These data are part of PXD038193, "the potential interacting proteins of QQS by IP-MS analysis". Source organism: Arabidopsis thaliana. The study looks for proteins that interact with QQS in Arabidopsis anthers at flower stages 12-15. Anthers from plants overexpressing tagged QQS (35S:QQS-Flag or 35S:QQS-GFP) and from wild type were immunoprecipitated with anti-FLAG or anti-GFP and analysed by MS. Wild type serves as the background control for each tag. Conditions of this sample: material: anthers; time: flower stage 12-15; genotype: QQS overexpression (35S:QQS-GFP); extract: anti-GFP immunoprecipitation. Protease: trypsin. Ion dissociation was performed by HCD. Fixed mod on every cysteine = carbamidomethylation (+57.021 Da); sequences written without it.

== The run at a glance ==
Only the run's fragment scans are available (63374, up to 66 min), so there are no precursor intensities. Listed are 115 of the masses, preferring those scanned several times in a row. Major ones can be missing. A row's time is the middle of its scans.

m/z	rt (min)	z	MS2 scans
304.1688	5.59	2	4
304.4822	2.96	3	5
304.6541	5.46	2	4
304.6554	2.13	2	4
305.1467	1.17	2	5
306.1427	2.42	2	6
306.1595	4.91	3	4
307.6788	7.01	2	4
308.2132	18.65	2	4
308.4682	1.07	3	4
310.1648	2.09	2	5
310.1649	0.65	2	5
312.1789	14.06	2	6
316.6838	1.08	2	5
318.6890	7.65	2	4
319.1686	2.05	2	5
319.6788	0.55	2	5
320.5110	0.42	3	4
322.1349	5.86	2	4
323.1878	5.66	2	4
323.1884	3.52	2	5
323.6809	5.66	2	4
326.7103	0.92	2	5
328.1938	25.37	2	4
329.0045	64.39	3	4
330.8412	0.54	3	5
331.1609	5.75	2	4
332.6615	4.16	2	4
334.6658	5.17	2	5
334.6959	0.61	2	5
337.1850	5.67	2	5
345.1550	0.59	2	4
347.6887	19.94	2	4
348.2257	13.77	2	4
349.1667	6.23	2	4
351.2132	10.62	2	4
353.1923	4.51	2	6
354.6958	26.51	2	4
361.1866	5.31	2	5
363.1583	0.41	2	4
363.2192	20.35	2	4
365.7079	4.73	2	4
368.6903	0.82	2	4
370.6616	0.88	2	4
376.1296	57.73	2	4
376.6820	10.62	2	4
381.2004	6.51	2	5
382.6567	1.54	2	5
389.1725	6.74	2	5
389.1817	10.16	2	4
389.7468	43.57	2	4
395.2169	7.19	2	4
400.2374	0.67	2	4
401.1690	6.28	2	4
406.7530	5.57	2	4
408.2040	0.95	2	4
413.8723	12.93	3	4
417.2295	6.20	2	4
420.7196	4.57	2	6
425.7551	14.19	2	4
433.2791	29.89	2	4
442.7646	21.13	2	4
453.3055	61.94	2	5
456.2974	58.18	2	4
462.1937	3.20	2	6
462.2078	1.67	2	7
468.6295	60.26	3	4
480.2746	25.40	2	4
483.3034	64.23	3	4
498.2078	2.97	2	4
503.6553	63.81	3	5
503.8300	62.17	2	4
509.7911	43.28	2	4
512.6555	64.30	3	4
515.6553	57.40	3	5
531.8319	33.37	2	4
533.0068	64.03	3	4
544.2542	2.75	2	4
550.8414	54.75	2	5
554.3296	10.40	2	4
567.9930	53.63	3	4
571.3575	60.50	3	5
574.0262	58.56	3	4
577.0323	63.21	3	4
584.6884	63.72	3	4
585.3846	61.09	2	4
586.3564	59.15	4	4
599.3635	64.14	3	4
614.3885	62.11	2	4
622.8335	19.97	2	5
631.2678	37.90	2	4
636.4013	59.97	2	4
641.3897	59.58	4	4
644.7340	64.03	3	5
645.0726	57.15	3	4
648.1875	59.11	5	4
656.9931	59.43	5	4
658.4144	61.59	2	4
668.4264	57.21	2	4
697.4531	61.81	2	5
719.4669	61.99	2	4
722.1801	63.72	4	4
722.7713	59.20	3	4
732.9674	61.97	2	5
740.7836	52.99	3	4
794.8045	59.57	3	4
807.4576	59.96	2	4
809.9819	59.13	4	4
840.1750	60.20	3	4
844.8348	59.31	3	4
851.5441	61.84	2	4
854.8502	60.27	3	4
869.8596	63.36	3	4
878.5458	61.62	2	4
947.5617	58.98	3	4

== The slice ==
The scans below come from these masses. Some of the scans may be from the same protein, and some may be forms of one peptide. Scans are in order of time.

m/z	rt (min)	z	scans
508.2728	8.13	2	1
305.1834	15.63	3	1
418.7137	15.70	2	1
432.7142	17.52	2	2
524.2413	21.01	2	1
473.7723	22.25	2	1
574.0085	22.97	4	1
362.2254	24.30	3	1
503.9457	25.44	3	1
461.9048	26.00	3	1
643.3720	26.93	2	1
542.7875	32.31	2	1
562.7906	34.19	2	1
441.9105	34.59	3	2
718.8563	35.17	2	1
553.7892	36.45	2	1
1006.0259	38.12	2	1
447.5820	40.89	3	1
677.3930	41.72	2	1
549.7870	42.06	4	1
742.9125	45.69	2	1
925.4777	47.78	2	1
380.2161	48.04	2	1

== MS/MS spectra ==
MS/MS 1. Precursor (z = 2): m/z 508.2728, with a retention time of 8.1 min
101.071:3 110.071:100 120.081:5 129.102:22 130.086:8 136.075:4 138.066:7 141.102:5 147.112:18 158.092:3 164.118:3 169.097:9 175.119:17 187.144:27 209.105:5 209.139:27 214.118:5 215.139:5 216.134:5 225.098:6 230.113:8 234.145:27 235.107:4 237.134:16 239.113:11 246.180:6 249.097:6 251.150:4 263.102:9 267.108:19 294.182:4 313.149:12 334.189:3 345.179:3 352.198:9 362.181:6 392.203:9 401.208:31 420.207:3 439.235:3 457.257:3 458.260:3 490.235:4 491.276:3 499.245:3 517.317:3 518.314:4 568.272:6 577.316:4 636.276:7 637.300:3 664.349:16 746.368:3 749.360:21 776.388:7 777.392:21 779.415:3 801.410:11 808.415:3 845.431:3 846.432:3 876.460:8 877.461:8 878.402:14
Labelled peaks: H immonium (110.071), y1-H2O (129.102), y1-NH3 (130.086), y1 (147.112), a2 (187.144), b2 (215.139), y2-H2O (216.134), HS internal (225.098), y2 (234.145), LH internal (251.150), b3-H2O (334.189), y3-H2O (345.179), b3 (352.198), y7-H2O 2+ (392.203), y7 2+ (401.208), b4 (439.235), y4-H2O (458.260), y5 (577.316), y6 (664.349), y7 (801.410)
Match: TLHSTLESK
Confidence in the match: near certain, 99%
Source protein: Fumarate hydratase 1, mitochondrial (FUM1, P93033)

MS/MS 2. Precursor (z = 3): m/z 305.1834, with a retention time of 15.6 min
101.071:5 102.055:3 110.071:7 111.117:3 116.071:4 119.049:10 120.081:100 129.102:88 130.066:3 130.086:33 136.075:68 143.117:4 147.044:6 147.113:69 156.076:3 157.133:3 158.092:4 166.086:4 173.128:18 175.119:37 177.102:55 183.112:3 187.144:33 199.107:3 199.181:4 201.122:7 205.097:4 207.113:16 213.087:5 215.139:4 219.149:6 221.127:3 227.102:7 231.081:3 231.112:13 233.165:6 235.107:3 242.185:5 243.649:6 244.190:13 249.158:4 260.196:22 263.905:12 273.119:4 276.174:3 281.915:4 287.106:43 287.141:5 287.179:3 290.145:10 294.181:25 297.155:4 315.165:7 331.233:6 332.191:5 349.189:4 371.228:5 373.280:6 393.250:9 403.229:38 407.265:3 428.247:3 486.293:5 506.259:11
Labelled peaks: E immonium (102.055), y1-H2O (129.102), y1-NH3 (130.086), y1 (147.113), y2-H2O (242.185), y4 2+ (243.649), y2 (260.196), b3-H2O (297.155), b3 (315.165), y3-H2O (371.228), b4 (428.247), y4 (486.293)
Match: KGEIPELK
Confidence in the match: very likely, 95%
Source protein: Beta-adaptin-like protein B (BETAB-AD, Q9SUS3) (or a close relative)

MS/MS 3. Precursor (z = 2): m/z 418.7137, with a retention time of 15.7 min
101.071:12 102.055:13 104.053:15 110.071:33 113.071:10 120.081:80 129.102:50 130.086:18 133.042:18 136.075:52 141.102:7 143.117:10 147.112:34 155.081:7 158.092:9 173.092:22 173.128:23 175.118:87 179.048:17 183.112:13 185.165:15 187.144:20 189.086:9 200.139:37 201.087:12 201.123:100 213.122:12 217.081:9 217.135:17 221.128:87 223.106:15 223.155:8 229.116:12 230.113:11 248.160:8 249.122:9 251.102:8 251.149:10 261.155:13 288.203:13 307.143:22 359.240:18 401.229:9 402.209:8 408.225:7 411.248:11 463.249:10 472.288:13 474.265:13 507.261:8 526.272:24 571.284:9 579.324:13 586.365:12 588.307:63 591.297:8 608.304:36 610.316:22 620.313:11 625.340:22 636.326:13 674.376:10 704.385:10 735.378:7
Labelled peaks: F immonium (120.081), y1-NH3 (158.092), y1 (175.118), a2 (221.128), b2 (249.122), y2 (288.203), y3 (359.240), y4 (474.265), y5-NH3 (571.284), y5 (588.307), y6 (735.378)
Match: TFNDALR
Confidence in the match: very likely, 90%
Source protein: Cytochrome P450 76C3 (CYP76C3, O64638)

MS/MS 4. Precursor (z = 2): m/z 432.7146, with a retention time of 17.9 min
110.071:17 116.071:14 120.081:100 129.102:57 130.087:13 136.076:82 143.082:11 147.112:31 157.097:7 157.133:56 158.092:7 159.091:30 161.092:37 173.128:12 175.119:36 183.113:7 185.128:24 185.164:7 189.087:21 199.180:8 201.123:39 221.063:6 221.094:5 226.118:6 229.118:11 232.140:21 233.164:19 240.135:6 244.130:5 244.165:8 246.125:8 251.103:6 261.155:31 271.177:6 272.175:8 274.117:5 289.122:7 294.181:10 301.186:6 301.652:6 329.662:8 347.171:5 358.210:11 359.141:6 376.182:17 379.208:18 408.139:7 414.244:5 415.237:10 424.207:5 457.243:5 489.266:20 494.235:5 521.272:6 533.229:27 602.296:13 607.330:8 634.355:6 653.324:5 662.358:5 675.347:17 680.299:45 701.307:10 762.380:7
Labelled peaks: F immonium (120.081), a2 (157.133), y1-NH3 (158.092), y1 (175.119), b2 (185.128), y2 (232.140), y5 (533.229), y6 (680.299)
Match: ALFGEDGR
Confidence in the match: near certain, 98%
Source protein: Beta-adaptin-like protein B (BETAB-AD, Q9SUS3)

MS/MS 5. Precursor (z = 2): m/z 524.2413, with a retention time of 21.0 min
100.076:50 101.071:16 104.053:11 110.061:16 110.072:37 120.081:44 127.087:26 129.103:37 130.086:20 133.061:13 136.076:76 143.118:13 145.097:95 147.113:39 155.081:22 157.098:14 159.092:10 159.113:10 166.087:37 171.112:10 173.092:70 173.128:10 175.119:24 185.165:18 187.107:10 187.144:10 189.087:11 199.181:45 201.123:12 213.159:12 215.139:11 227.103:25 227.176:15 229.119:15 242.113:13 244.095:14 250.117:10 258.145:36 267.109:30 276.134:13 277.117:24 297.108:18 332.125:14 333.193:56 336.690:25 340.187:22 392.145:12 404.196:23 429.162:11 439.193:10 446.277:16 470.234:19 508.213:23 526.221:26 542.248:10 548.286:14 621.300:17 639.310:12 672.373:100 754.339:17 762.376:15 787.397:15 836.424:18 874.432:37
Labelled peaks: no assignments
Match: no reliable match

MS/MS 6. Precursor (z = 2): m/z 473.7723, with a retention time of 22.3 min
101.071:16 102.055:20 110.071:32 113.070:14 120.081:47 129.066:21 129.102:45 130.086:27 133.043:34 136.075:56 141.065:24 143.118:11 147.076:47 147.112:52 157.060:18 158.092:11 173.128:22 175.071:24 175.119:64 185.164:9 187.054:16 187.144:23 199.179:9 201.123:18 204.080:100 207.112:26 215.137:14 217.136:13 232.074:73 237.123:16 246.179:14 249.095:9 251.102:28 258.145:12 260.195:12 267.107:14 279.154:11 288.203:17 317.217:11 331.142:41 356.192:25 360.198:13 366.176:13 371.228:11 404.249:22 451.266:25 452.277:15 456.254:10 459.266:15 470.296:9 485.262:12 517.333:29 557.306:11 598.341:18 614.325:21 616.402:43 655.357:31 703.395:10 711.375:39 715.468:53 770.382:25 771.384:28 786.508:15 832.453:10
Labelled peaks: y1-H2O (129.102), y1-NH3 (130.086), a1 (133.043), y1 (147.112), a2 (204.080), b2 (232.074), y2 (246.179), SAV internal (258.145), y3 (317.217), b3 (331.142), VLSA internal (371.228), y4 (404.249), y5 (517.333), y6 (616.402), y7 (715.468), y8 (786.508)
Match: CAVVLSAVK
Confidence in the match: near certain, 99%
Source protein: Beta-adaptin-like protein B (BETAB-AD, Q9SUS3) (or a close relative)

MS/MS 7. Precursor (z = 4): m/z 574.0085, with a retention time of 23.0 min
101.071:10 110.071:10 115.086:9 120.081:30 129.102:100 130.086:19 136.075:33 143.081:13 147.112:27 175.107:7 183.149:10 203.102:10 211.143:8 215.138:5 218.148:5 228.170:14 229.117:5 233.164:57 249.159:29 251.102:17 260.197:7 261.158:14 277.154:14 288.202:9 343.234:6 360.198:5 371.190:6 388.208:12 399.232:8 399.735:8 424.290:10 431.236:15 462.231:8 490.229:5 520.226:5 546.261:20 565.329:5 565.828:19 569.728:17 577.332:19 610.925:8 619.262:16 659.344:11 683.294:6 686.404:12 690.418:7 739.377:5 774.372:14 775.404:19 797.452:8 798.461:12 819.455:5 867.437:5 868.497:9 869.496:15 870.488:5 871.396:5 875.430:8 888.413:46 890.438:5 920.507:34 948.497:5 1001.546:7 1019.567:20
Labelled peaks: Q immonium (101.071), H immonium (110.071), F immonium (120.081), Y immonium (136.075), a2 (175.107), b2 (203.102), y3 (360.198), y4 (520.226), y9 2+ (569.728), y15 3+ (610.925), y10 2+ (619.262), y5 (683.294)
Match: TTIFHENNVVTGCHYCQGR
Confidence in the match: very likely, 90%
Source protein: Protein trichome birefringence-like 26 (TBL26, O04621)

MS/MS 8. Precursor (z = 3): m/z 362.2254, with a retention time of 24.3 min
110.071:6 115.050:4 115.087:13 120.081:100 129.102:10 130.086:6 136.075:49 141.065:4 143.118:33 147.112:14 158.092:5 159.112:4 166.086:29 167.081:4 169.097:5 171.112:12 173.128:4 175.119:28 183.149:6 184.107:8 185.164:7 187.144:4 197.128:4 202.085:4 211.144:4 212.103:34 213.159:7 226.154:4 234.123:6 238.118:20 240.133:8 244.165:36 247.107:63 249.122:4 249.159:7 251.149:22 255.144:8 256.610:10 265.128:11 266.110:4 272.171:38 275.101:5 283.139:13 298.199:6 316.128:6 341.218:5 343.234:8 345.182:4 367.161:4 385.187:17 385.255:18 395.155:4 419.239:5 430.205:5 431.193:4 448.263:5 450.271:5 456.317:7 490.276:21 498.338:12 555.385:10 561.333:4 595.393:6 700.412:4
Labelled peaks: H immonium (110.071), y1-NH3 (158.092), y1 (175.119), PAA internal (240.133), b2 (251.149), y2-NH3 (255.144), y2 (272.171), y5 2+ (298.199), y3 (385.255), b4 (419.239), PAAPL internal (450.271), b5 (490.276), y4 (498.338), y5 (595.393), b7 (700.412)
Match: LHPAAPLIPR
Confidence in the match: near certain, 99%
Source protein: Cytochrome P450 76C3 (CYP76C3, O64638)

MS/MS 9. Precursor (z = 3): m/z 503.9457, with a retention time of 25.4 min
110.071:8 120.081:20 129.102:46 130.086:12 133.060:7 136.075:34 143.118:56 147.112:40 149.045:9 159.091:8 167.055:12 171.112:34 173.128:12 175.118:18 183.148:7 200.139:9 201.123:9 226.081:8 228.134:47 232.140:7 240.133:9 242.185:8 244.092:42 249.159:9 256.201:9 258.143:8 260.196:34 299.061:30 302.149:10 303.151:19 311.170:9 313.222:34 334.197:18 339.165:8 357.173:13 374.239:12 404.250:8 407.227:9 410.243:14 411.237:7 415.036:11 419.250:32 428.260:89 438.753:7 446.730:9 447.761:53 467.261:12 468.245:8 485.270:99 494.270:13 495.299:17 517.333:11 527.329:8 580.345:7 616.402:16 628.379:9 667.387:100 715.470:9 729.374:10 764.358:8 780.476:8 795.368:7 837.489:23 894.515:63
Against scan 6, this peptide measures about 563.29 Da heavier. Shared peaks include that scan's y1, y4, y5, y6 and y7.
Labelled peaks: H immonium (110.071), y1-H2O (129.102), y1-NH3 (130.086), y1 (147.112), y4 (404.250), y5 (517.333), y6 (616.402), y7 (715.470)
Match: LQHANCAVVLSAVK
Confidence in the match: very likely, 90%
Source protein: Beta-adaptin-like protein B (BETAB-AD, Q9SUS3) (or a close relative)

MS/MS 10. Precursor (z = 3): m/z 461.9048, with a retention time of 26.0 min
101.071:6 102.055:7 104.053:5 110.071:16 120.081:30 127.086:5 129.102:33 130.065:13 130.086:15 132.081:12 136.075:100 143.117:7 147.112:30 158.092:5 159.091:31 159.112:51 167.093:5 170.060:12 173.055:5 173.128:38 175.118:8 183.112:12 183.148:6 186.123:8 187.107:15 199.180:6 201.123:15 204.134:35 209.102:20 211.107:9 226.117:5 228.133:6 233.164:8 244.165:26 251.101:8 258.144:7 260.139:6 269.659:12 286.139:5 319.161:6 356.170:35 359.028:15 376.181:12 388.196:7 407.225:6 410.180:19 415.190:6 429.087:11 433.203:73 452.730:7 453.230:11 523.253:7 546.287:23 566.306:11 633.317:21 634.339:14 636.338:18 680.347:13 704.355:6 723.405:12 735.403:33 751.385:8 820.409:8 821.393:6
Labelled peaks: H immonium (110.071), F immonium (120.081), y1-H2O (129.102), y1-NH3 (130.086), y1 (147.112), y2-H2O (186.123), y2-NH3 (187.107), y2 (204.134), b2 (209.102), IGG internal (228.133), SIG internal (258.144), y3 (319.161), b3 (356.170), y4 (376.181), y5-H2O (415.190), y5 (433.203), y6 (546.287), b5 (566.306), y7 (633.317), b6 (680.347), y8 (704.355), b7 (751.385), b8-H2O (820.409), b8-NH3 (821.393)
Match: AHFPINASIGGDGK
Confidence in the match: near certain, 99%
Source protein: Large ribosomal subunit protein uL6z/uL6y (RPL9B, P49209)

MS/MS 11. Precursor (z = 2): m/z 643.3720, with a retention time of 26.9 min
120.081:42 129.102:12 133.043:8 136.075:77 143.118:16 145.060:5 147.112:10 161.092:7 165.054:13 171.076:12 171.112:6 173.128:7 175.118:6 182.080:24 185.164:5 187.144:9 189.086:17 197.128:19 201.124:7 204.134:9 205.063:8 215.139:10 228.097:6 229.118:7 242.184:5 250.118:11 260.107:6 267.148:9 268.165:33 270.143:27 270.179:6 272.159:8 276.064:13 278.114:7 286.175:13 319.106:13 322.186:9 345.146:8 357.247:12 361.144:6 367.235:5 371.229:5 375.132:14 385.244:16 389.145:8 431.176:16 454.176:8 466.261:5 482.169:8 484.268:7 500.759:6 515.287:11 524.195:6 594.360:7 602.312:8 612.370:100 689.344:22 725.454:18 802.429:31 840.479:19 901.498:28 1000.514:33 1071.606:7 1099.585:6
Labelled peaks: y1-H2O (129.102), y1 (147.112), a2 (187.144), b2-H2O (197.128), y2-NH3 (201.124), b2 (215.139), b3-H2O (268.165), AVV internal (270.179), y3-NH3 (272.159), b3 (286.175), a4 (357.247), b4-H2O (367.235), TAVV internal (371.229), b4 (385.244), y6 (602.312), y7 (689.344), y8 (802.429), y9 (901.498), y11 (1071.606)
Match: LTAVVISSPEAAK
Confidence in the match: near certain, 99%
Source protein: Cytochrome P450 76C3 (CYP76C3, O64638)
Probably co-isolated: STVCDIPPTGLK (2+), giving b2 (189.086), y6 (612.370), y7 (725.454), y8 (840.479), y9 (1000.514), y10 (1099.585)

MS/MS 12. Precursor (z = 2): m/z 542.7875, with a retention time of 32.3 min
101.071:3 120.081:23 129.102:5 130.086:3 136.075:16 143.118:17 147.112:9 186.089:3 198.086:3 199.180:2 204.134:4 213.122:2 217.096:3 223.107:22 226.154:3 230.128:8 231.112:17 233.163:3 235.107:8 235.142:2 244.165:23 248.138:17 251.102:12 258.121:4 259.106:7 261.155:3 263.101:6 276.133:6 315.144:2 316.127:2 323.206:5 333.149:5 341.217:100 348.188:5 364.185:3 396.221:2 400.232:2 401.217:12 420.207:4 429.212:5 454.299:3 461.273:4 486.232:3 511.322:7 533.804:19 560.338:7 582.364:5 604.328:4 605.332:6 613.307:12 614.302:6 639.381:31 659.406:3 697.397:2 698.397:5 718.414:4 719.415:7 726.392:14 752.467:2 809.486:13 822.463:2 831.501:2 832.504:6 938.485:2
Labelled peaks: F immonium (120.081), y1-H2O (129.102), y1-NH3 (130.086), Y immonium (136.075), y1 (147.112), y2 (204.134), a2 (235.107), y3 (261.155), b2 (263.101), y4 (348.188), y5 (461.273), y6 (560.338), y7 (659.406), y8 (822.463)
Match: FDYVVISGGK
Confidence in the match: near certain, 99%
Source protein: Protein trichome birefringence-like 26 (TBL26, O04621) (or a close relative)
Probably co-isolated: QFGIGGALPPK (2+), giving y2 (244.165), b2 (276.133), y3 (341.217), y4 (454.299), y7 (639.381), y8 (752.467), y9 (809.486)

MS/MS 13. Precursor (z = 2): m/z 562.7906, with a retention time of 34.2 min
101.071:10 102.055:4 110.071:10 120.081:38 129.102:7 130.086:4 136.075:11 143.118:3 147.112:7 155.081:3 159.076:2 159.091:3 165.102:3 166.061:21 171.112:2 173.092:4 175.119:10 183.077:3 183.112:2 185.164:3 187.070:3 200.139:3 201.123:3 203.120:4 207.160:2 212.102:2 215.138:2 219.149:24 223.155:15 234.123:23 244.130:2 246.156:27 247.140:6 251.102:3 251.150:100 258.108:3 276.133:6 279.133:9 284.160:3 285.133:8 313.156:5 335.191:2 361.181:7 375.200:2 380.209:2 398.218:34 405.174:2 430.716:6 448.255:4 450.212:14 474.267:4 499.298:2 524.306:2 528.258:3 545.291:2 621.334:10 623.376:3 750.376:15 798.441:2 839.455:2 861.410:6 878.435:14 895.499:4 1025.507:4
Labelled peaks: Q immonium (101.071), E immonium (102.055), F immonium (120.081), y1 (175.119), a2 (219.149), y2 (246.156), b2 (247.140), y3 (361.181), b3 (375.200), FQE internal (405.174), y7-H2O 2+ (430.716), y4 (474.267), y5 (621.334), y6 (750.376), b7-H2O (861.410), y7 (878.435), y8 (1025.507)
Match: VFQEFIDAR
Confidence in the match: near certain, 99%
Source protein: Cytochrome P450 76C3 (CYP76C3, O64638)

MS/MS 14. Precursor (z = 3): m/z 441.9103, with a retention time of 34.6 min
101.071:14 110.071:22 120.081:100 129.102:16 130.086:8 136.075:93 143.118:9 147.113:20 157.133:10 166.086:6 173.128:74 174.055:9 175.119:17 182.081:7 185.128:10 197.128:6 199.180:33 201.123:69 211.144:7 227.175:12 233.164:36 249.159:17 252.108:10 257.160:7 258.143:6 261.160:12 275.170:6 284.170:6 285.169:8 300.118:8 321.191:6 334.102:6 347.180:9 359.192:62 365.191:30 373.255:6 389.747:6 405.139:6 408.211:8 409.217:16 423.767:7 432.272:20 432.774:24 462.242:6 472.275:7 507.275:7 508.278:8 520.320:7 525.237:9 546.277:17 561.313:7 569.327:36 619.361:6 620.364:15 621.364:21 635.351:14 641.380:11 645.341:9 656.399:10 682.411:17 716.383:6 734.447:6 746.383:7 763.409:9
Labelled peaks: Q immonium (101.071), H immonium (110.071), F immonium (120.081), y1 (175.119), b2 (252.108), y2-NH3 (257.160), b3-H2O (347.180), b3 (365.191), y3 (373.255), b4 (462.242), y4 (520.320), b5 (561.313), y5 (635.351), y6-NH3 (746.383), y6 (763.409)
Match: HNLPVQDFVVR
Confidence in the match: near certain, 98%
Source protein: Aspartyl aminopeptidase-like protein (Q8LF32)

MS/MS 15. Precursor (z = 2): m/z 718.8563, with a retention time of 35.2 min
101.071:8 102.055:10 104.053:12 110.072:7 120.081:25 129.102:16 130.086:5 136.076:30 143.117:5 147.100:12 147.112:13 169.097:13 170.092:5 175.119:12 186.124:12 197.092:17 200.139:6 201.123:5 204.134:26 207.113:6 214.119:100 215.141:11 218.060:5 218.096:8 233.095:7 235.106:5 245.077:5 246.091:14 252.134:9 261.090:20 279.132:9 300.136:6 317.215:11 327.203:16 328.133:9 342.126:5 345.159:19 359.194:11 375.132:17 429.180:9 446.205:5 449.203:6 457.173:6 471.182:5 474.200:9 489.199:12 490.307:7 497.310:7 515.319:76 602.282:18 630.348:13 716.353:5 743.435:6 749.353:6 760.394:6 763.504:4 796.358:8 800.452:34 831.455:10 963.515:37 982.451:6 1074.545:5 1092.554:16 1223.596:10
Labelled peaks: E immonium (102.055), M immonium (104.053), y1-H2O (129.102), y1-NH3 (130.086), Y immonium (136.076), y1 (147.112), a2 (186.124), b2-NH3 (197.092), y2 (204.134), b2 (214.119), TI internal (215.141), NM-CO internal (218.096), ME-CO internal (233.095), NM internal (246.091), ME internal (261.090), y3 (317.215), b3-NH3 (328.133), b3 (345.159), NME internal (375.132), a4 (446.205), YGLD internal (449.203), b4-NH3 (457.173), b4 (474.200), y5-H2O (497.310), y5 (515.319), y6 (630.348), y7 (743.435), y8 (800.452), y9 (963.515), y10-H2O (1074.545), y10 (1092.554), y11 (1223.596)
Match: VNMEYGLDPTIGK
Confidence in the match: near certain, 99%
Source protein: Fumarate hydratase 1, mitochondrial (FUM1, P93033)

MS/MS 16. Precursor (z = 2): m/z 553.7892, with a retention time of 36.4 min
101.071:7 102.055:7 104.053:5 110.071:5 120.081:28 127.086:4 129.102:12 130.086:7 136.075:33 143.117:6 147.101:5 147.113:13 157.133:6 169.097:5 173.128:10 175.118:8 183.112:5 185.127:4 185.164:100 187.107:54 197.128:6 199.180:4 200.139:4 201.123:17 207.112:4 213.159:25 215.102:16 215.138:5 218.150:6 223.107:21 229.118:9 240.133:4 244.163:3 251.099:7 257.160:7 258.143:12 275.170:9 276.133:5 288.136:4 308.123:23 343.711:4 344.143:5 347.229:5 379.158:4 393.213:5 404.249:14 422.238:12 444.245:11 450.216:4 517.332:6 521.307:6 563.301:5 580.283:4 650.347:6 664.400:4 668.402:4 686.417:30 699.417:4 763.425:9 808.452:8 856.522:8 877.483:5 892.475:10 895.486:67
Labelled peaks: Q immonium (101.071), E immonium (102.055), F immonium (120.081), y1-H2O (129.102), y1-NH3 (130.086), y1 (147.113), a2 (187.107), b2 (215.102), y2-H2O (257.160), y2-NH3 (258.143), y2 (275.170), b3 (344.143), y3 (422.238), y4 (521.307), y5 (650.347), y6 (763.425), y7 (892.475)
Match: DVELEVFQK
Confidence in the match: near certain, 99%
Source protein: Protein trichome birefringence-like 26 (TBL26, O04621)

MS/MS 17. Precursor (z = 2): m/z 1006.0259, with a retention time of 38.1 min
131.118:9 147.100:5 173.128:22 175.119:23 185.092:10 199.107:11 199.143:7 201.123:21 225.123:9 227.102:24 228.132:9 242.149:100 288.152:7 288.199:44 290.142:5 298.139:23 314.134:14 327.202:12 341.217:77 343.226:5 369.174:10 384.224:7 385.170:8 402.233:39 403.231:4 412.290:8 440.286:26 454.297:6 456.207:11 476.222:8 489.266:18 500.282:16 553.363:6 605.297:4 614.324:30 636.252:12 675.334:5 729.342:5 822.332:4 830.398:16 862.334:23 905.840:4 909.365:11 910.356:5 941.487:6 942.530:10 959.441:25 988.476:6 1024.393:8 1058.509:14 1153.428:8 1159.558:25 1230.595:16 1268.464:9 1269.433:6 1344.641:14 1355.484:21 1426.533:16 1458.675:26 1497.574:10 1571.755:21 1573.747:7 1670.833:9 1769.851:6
Labelled peaks: TV-CO internal (173.128), y1 (175.119), VV internal (199.143), TV internal (201.123), b2-NH3 (225.123), QV internal (228.132), b2 (242.149), y2 (288.199), QVV internal (327.202), b3 (341.217), y3 (403.231), a4 (412.290), b4 (440.286), y4 (500.282), y5 (614.324), y7 (830.398), y8 (959.441), y9 (1058.509), y10 (1159.558), y11 (1230.595), y12 (1344.641), y13 (1458.675), y14 (1571.755), y15 (1670.833)
Match: IQVVLNNATVETDNPDLR
Confidence in the match: near certain, 99%
Source protein: Beta-adaptin-like protein B (BETAB-AD, Q9SUS3) (or a close relative)

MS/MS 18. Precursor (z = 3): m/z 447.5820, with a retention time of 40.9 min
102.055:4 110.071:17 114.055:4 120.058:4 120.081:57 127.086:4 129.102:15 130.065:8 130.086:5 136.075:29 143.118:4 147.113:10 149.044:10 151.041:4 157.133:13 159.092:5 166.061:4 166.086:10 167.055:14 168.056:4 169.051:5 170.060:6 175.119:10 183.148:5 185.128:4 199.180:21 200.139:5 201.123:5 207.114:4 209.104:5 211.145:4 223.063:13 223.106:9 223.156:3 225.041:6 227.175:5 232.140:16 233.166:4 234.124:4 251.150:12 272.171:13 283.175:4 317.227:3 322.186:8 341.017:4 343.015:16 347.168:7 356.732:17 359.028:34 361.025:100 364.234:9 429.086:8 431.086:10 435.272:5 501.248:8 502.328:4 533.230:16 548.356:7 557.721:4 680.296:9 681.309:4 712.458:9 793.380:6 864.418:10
Compared with scan 4, this peptide measures about 476.31 Da heavier. Recurring here: scan 4's y1, y2, y5 and y6.
Labelled peaks: E immonium (102.055), H immonium (110.071), F immonium (120.081), y1 (175.119), a2 (199.180), b2 (227.175), y2 (232.140), LHA internal (322.186), y3 (347.168), ILH internal (364.234), ILHA internal (435.272), y9 2+ (501.248), y5 (533.230), b5 (548.356), y6 (680.296), y7 (793.380), y8 (864.418)
Match: IILHALFGEDGR
Confidence in the match: near certain, 99%
Source protein: Beta-adaptin-like protein B (BETAB-AD, Q9SUS3)

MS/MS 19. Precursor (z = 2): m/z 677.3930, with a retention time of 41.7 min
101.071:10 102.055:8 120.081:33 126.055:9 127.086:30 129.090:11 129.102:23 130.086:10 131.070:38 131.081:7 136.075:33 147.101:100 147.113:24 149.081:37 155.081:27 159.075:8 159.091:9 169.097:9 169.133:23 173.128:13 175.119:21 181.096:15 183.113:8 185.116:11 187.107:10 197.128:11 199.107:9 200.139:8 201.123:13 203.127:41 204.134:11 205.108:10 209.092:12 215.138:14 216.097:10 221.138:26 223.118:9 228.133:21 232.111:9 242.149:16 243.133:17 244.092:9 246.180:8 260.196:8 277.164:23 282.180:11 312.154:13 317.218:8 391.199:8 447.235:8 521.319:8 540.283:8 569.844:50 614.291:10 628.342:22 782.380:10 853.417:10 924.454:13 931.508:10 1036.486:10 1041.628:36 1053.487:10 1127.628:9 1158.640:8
Labelled peaks: Q immonium (101.071), y1-H2O (129.102), y1-NH3 (130.086), a2 (131.081), y1 (147.113), b2 (159.075), b3 (216.097), y2 (246.180), y3 (317.218), y10 2+ (521.319), y11 2+ (569.844), y10 (1041.628)
Match: SAGPPSSLLQVAVK
Confidence in the match: likely, 80%
Source protein: Beta-adaptin-like protein B (BETAB-AD, Q9SUS3), if the peptide is right

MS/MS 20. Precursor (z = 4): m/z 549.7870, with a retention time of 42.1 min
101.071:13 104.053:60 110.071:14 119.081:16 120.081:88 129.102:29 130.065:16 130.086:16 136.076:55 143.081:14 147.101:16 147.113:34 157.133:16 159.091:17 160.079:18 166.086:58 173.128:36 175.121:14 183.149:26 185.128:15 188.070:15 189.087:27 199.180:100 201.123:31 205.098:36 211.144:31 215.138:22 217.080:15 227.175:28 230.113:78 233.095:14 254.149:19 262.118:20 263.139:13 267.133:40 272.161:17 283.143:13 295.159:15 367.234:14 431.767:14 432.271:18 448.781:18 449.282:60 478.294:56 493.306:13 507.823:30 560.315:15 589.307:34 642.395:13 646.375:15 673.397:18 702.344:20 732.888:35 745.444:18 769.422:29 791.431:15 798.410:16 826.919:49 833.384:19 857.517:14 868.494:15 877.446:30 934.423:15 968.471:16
Labelled peaks: M immonium (104.053), H immonium (110.071), Y immonium (136.076), y1 (175.121), a2 (199.180), b2 (227.175), y5 2+ (295.159), y5 (589.307), y13 2+ (732.888), y14 2+ (798.410), y15 2+ (826.919), y16 2+ (877.446)
Match: LLDTTGMSLLRPDGHPGPYR
Confidence in the match: very likely, 90%
Source protein: Protein trichome birefringence-like 26 (TBL26, O04621)

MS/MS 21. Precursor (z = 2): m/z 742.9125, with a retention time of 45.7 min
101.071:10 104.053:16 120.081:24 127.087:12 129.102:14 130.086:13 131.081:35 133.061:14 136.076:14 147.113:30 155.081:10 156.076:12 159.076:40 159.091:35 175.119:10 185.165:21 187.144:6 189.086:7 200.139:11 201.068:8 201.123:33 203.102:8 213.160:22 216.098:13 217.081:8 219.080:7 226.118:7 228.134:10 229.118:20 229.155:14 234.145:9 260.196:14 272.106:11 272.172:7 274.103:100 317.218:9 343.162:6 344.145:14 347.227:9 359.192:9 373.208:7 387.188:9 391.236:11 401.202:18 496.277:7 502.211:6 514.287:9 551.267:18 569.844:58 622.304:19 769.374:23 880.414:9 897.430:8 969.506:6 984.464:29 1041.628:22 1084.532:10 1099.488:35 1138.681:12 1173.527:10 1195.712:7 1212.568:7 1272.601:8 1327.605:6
Labelled peaks: Q immonium (101.071), M immonium (104.053), y1-H2O (129.102), y1-NH3 (130.086), y1 (147.113), b2-H2O (201.068), SAG internal (216.098), b2 (219.080), AGP internal (226.118), y2-NH3 (229.155), b3-H2O (272.106), y3 (317.218), y11 2+ (569.844), y10 (1041.628), y11 (1138.681), y12 (1195.712)
Match: MSAGPPSSLLQVAVK
Confidence in the match: very likely, 90%
Source protein: Beta-adaptin-like protein B (BETAB-AD, Q9SUS3)

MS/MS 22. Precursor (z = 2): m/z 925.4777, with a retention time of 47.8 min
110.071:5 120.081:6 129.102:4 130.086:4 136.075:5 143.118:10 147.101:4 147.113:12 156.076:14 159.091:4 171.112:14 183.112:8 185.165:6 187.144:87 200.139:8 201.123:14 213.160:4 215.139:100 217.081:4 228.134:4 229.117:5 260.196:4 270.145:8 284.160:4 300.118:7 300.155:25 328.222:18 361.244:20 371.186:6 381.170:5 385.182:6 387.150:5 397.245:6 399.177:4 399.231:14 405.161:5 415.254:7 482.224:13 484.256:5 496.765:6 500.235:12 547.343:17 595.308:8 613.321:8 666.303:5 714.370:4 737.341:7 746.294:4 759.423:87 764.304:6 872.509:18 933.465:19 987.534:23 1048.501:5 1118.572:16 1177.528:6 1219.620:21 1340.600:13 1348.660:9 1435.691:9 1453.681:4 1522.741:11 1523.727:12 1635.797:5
Labelled peaks: y1-H2O (129.102), y1-NH3 (130.086), y1 (147.113), LS-H2O internal (183.112), a2 (187.144), LS internal (201.123), b2 (215.139), SE internal (217.081), DI internal (229.117), y2 (260.196), PDS internal (300.118), b3 (328.222), y3 (361.244), b4-H2O (397.245), SSET internal (405.161), b4 (415.254), PDSVT internal (500.235), y5 (547.343), b6-H2O (613.321), b7-H2O (714.370), y7 (759.423), y8 (872.509), y9 (987.534), y10 (1118.572), y11 (1219.620), y12 (1348.660), y13 (1435.691), y15 (1635.797)
Match: TILSSETMDIPDSVTIK
Confidence in the match: near certain, 99%
Source protein: Large ribosomal subunit protein uL6z/uL6y (RPL9B, P49209)

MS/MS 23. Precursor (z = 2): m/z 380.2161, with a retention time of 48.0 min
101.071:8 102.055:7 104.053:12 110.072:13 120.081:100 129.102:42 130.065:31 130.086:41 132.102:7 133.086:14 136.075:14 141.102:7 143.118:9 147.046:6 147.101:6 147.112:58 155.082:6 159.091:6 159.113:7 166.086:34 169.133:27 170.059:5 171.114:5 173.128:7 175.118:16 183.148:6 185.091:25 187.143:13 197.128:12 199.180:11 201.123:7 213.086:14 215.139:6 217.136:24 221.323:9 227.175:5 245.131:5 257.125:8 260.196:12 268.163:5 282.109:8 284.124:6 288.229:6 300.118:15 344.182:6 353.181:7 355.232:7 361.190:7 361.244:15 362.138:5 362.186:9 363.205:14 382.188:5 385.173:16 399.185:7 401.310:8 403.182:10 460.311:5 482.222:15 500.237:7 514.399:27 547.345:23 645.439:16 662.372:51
Relative to scan 22, this peptide measures about 1090.52 Da lighter. Recurring here: scan 22's y1, y2, y3 and y5.
Labelled peaks: y1-H2O (129.102), y1-NH3 (130.086), y1 (147.112), a2 (185.091), b2 (213.086), y2 (260.196), b3-H2O (282.109), b3 (300.118), y3 (361.244), b4 (399.185), DSVT internal (403.182), y4 (460.311), b5-H2O (482.222), b5 (500.237), y5 (547.345), y6 (662.372)
Match: PDSVTIK
Confidence in the match: near certain, 99%
Source protein: Large ribosomal subunit protein uL6z/uL6y (RPL9B, P49209)

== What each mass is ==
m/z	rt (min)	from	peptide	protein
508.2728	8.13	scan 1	TLHSTLESK	FUM1
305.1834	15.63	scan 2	KGEIPELK	BETAB-AD (or a close relative)
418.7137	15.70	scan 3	TFNDALR	CYP76C3
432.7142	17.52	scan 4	ALFGEDGR	BETAB-AD
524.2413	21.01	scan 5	unassigned	-
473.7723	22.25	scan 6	CAVVLSAVK	BETAB-AD (or a close relative)
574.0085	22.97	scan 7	TTIFHENNVVTGCHYCQGR	TBL26
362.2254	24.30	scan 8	LHPAAPLIPR	CYP76C3
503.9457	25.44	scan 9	LQHANCAVVLSAVK	BETAB-AD (or a close relative)
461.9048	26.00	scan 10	AHFPINASIGGDGK	RPL9B
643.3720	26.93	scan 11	LTAVVISSPEAAK	CYP76C3
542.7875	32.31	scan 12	FDYVVISGGK	TBL26 (or a close relative)
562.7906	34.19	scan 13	VFQEFIDAR	CYP76C3
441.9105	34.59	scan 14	HNLPVQDFVVR	Aspartyl aminopeptidase-like protein (Q8LF32)
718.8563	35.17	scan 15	VNMEYGLDPTIGK	FUM1
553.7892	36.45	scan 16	DVELEVFQK	TBL26
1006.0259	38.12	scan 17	IQVVLNNATVETDNPDLR	BETAB-AD (or a close relative)
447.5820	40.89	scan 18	IILHALFGEDGR	BETAB-AD
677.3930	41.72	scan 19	SAGPPSSLLQVAVK (uncertain)	BETAB-AD, if the peptide is right
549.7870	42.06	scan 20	LLDTTGMSLLRPDGHPGPYR	TBL26
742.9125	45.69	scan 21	MSAGPPSSLLQVAVK	BETAB-AD
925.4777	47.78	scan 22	TILSSETMDIPDSVTIK	RPL9B
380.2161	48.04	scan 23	PDSVTIK	RPL9B

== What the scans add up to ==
- Scans 1 and 15: 2 peptides of Fumarate hydratase 1, mitochondrial (FUM1, P93033). These scans cover residues 88-100 and 194-202 of its 492 residues.
- Scans 2, 4, 6, 9, 17, 18 and 21: 7 peptides of Beta-adaptin-like protein B (BETAB-AD, Q9SUS3). These scans cover residues 14-21, 249-262, 504-521, 749-763 and 776-787 of its 894 residues. 4 of the peptides could also come from a close relative. Scan 19 may belong here too.
- Scans 3, 8, 11 and 13: 4 peptides of Cytochrome P450 76C3 (CYP76C3, O64638). These scans cover residues 80-92, 106-112, 255-263 and 374-383 of its 515 residues.
- Scans 7, 12, 16 and 20: 4 peptides of Protein trichome birefringence-like 26 (TBL26, O04621). These scans cover residues 245-254, 259-277, 352-360 and 373-392 of its 442 residues. 1 of the peptides could also come from a close relative.
- Scans 10, 22 and 23: 3 peptides of Large ribosomal subunit protein uL6z/uL6y (RPL9B, P49209). These scans cover residues 3-19 and 100-113 of its 194 residues.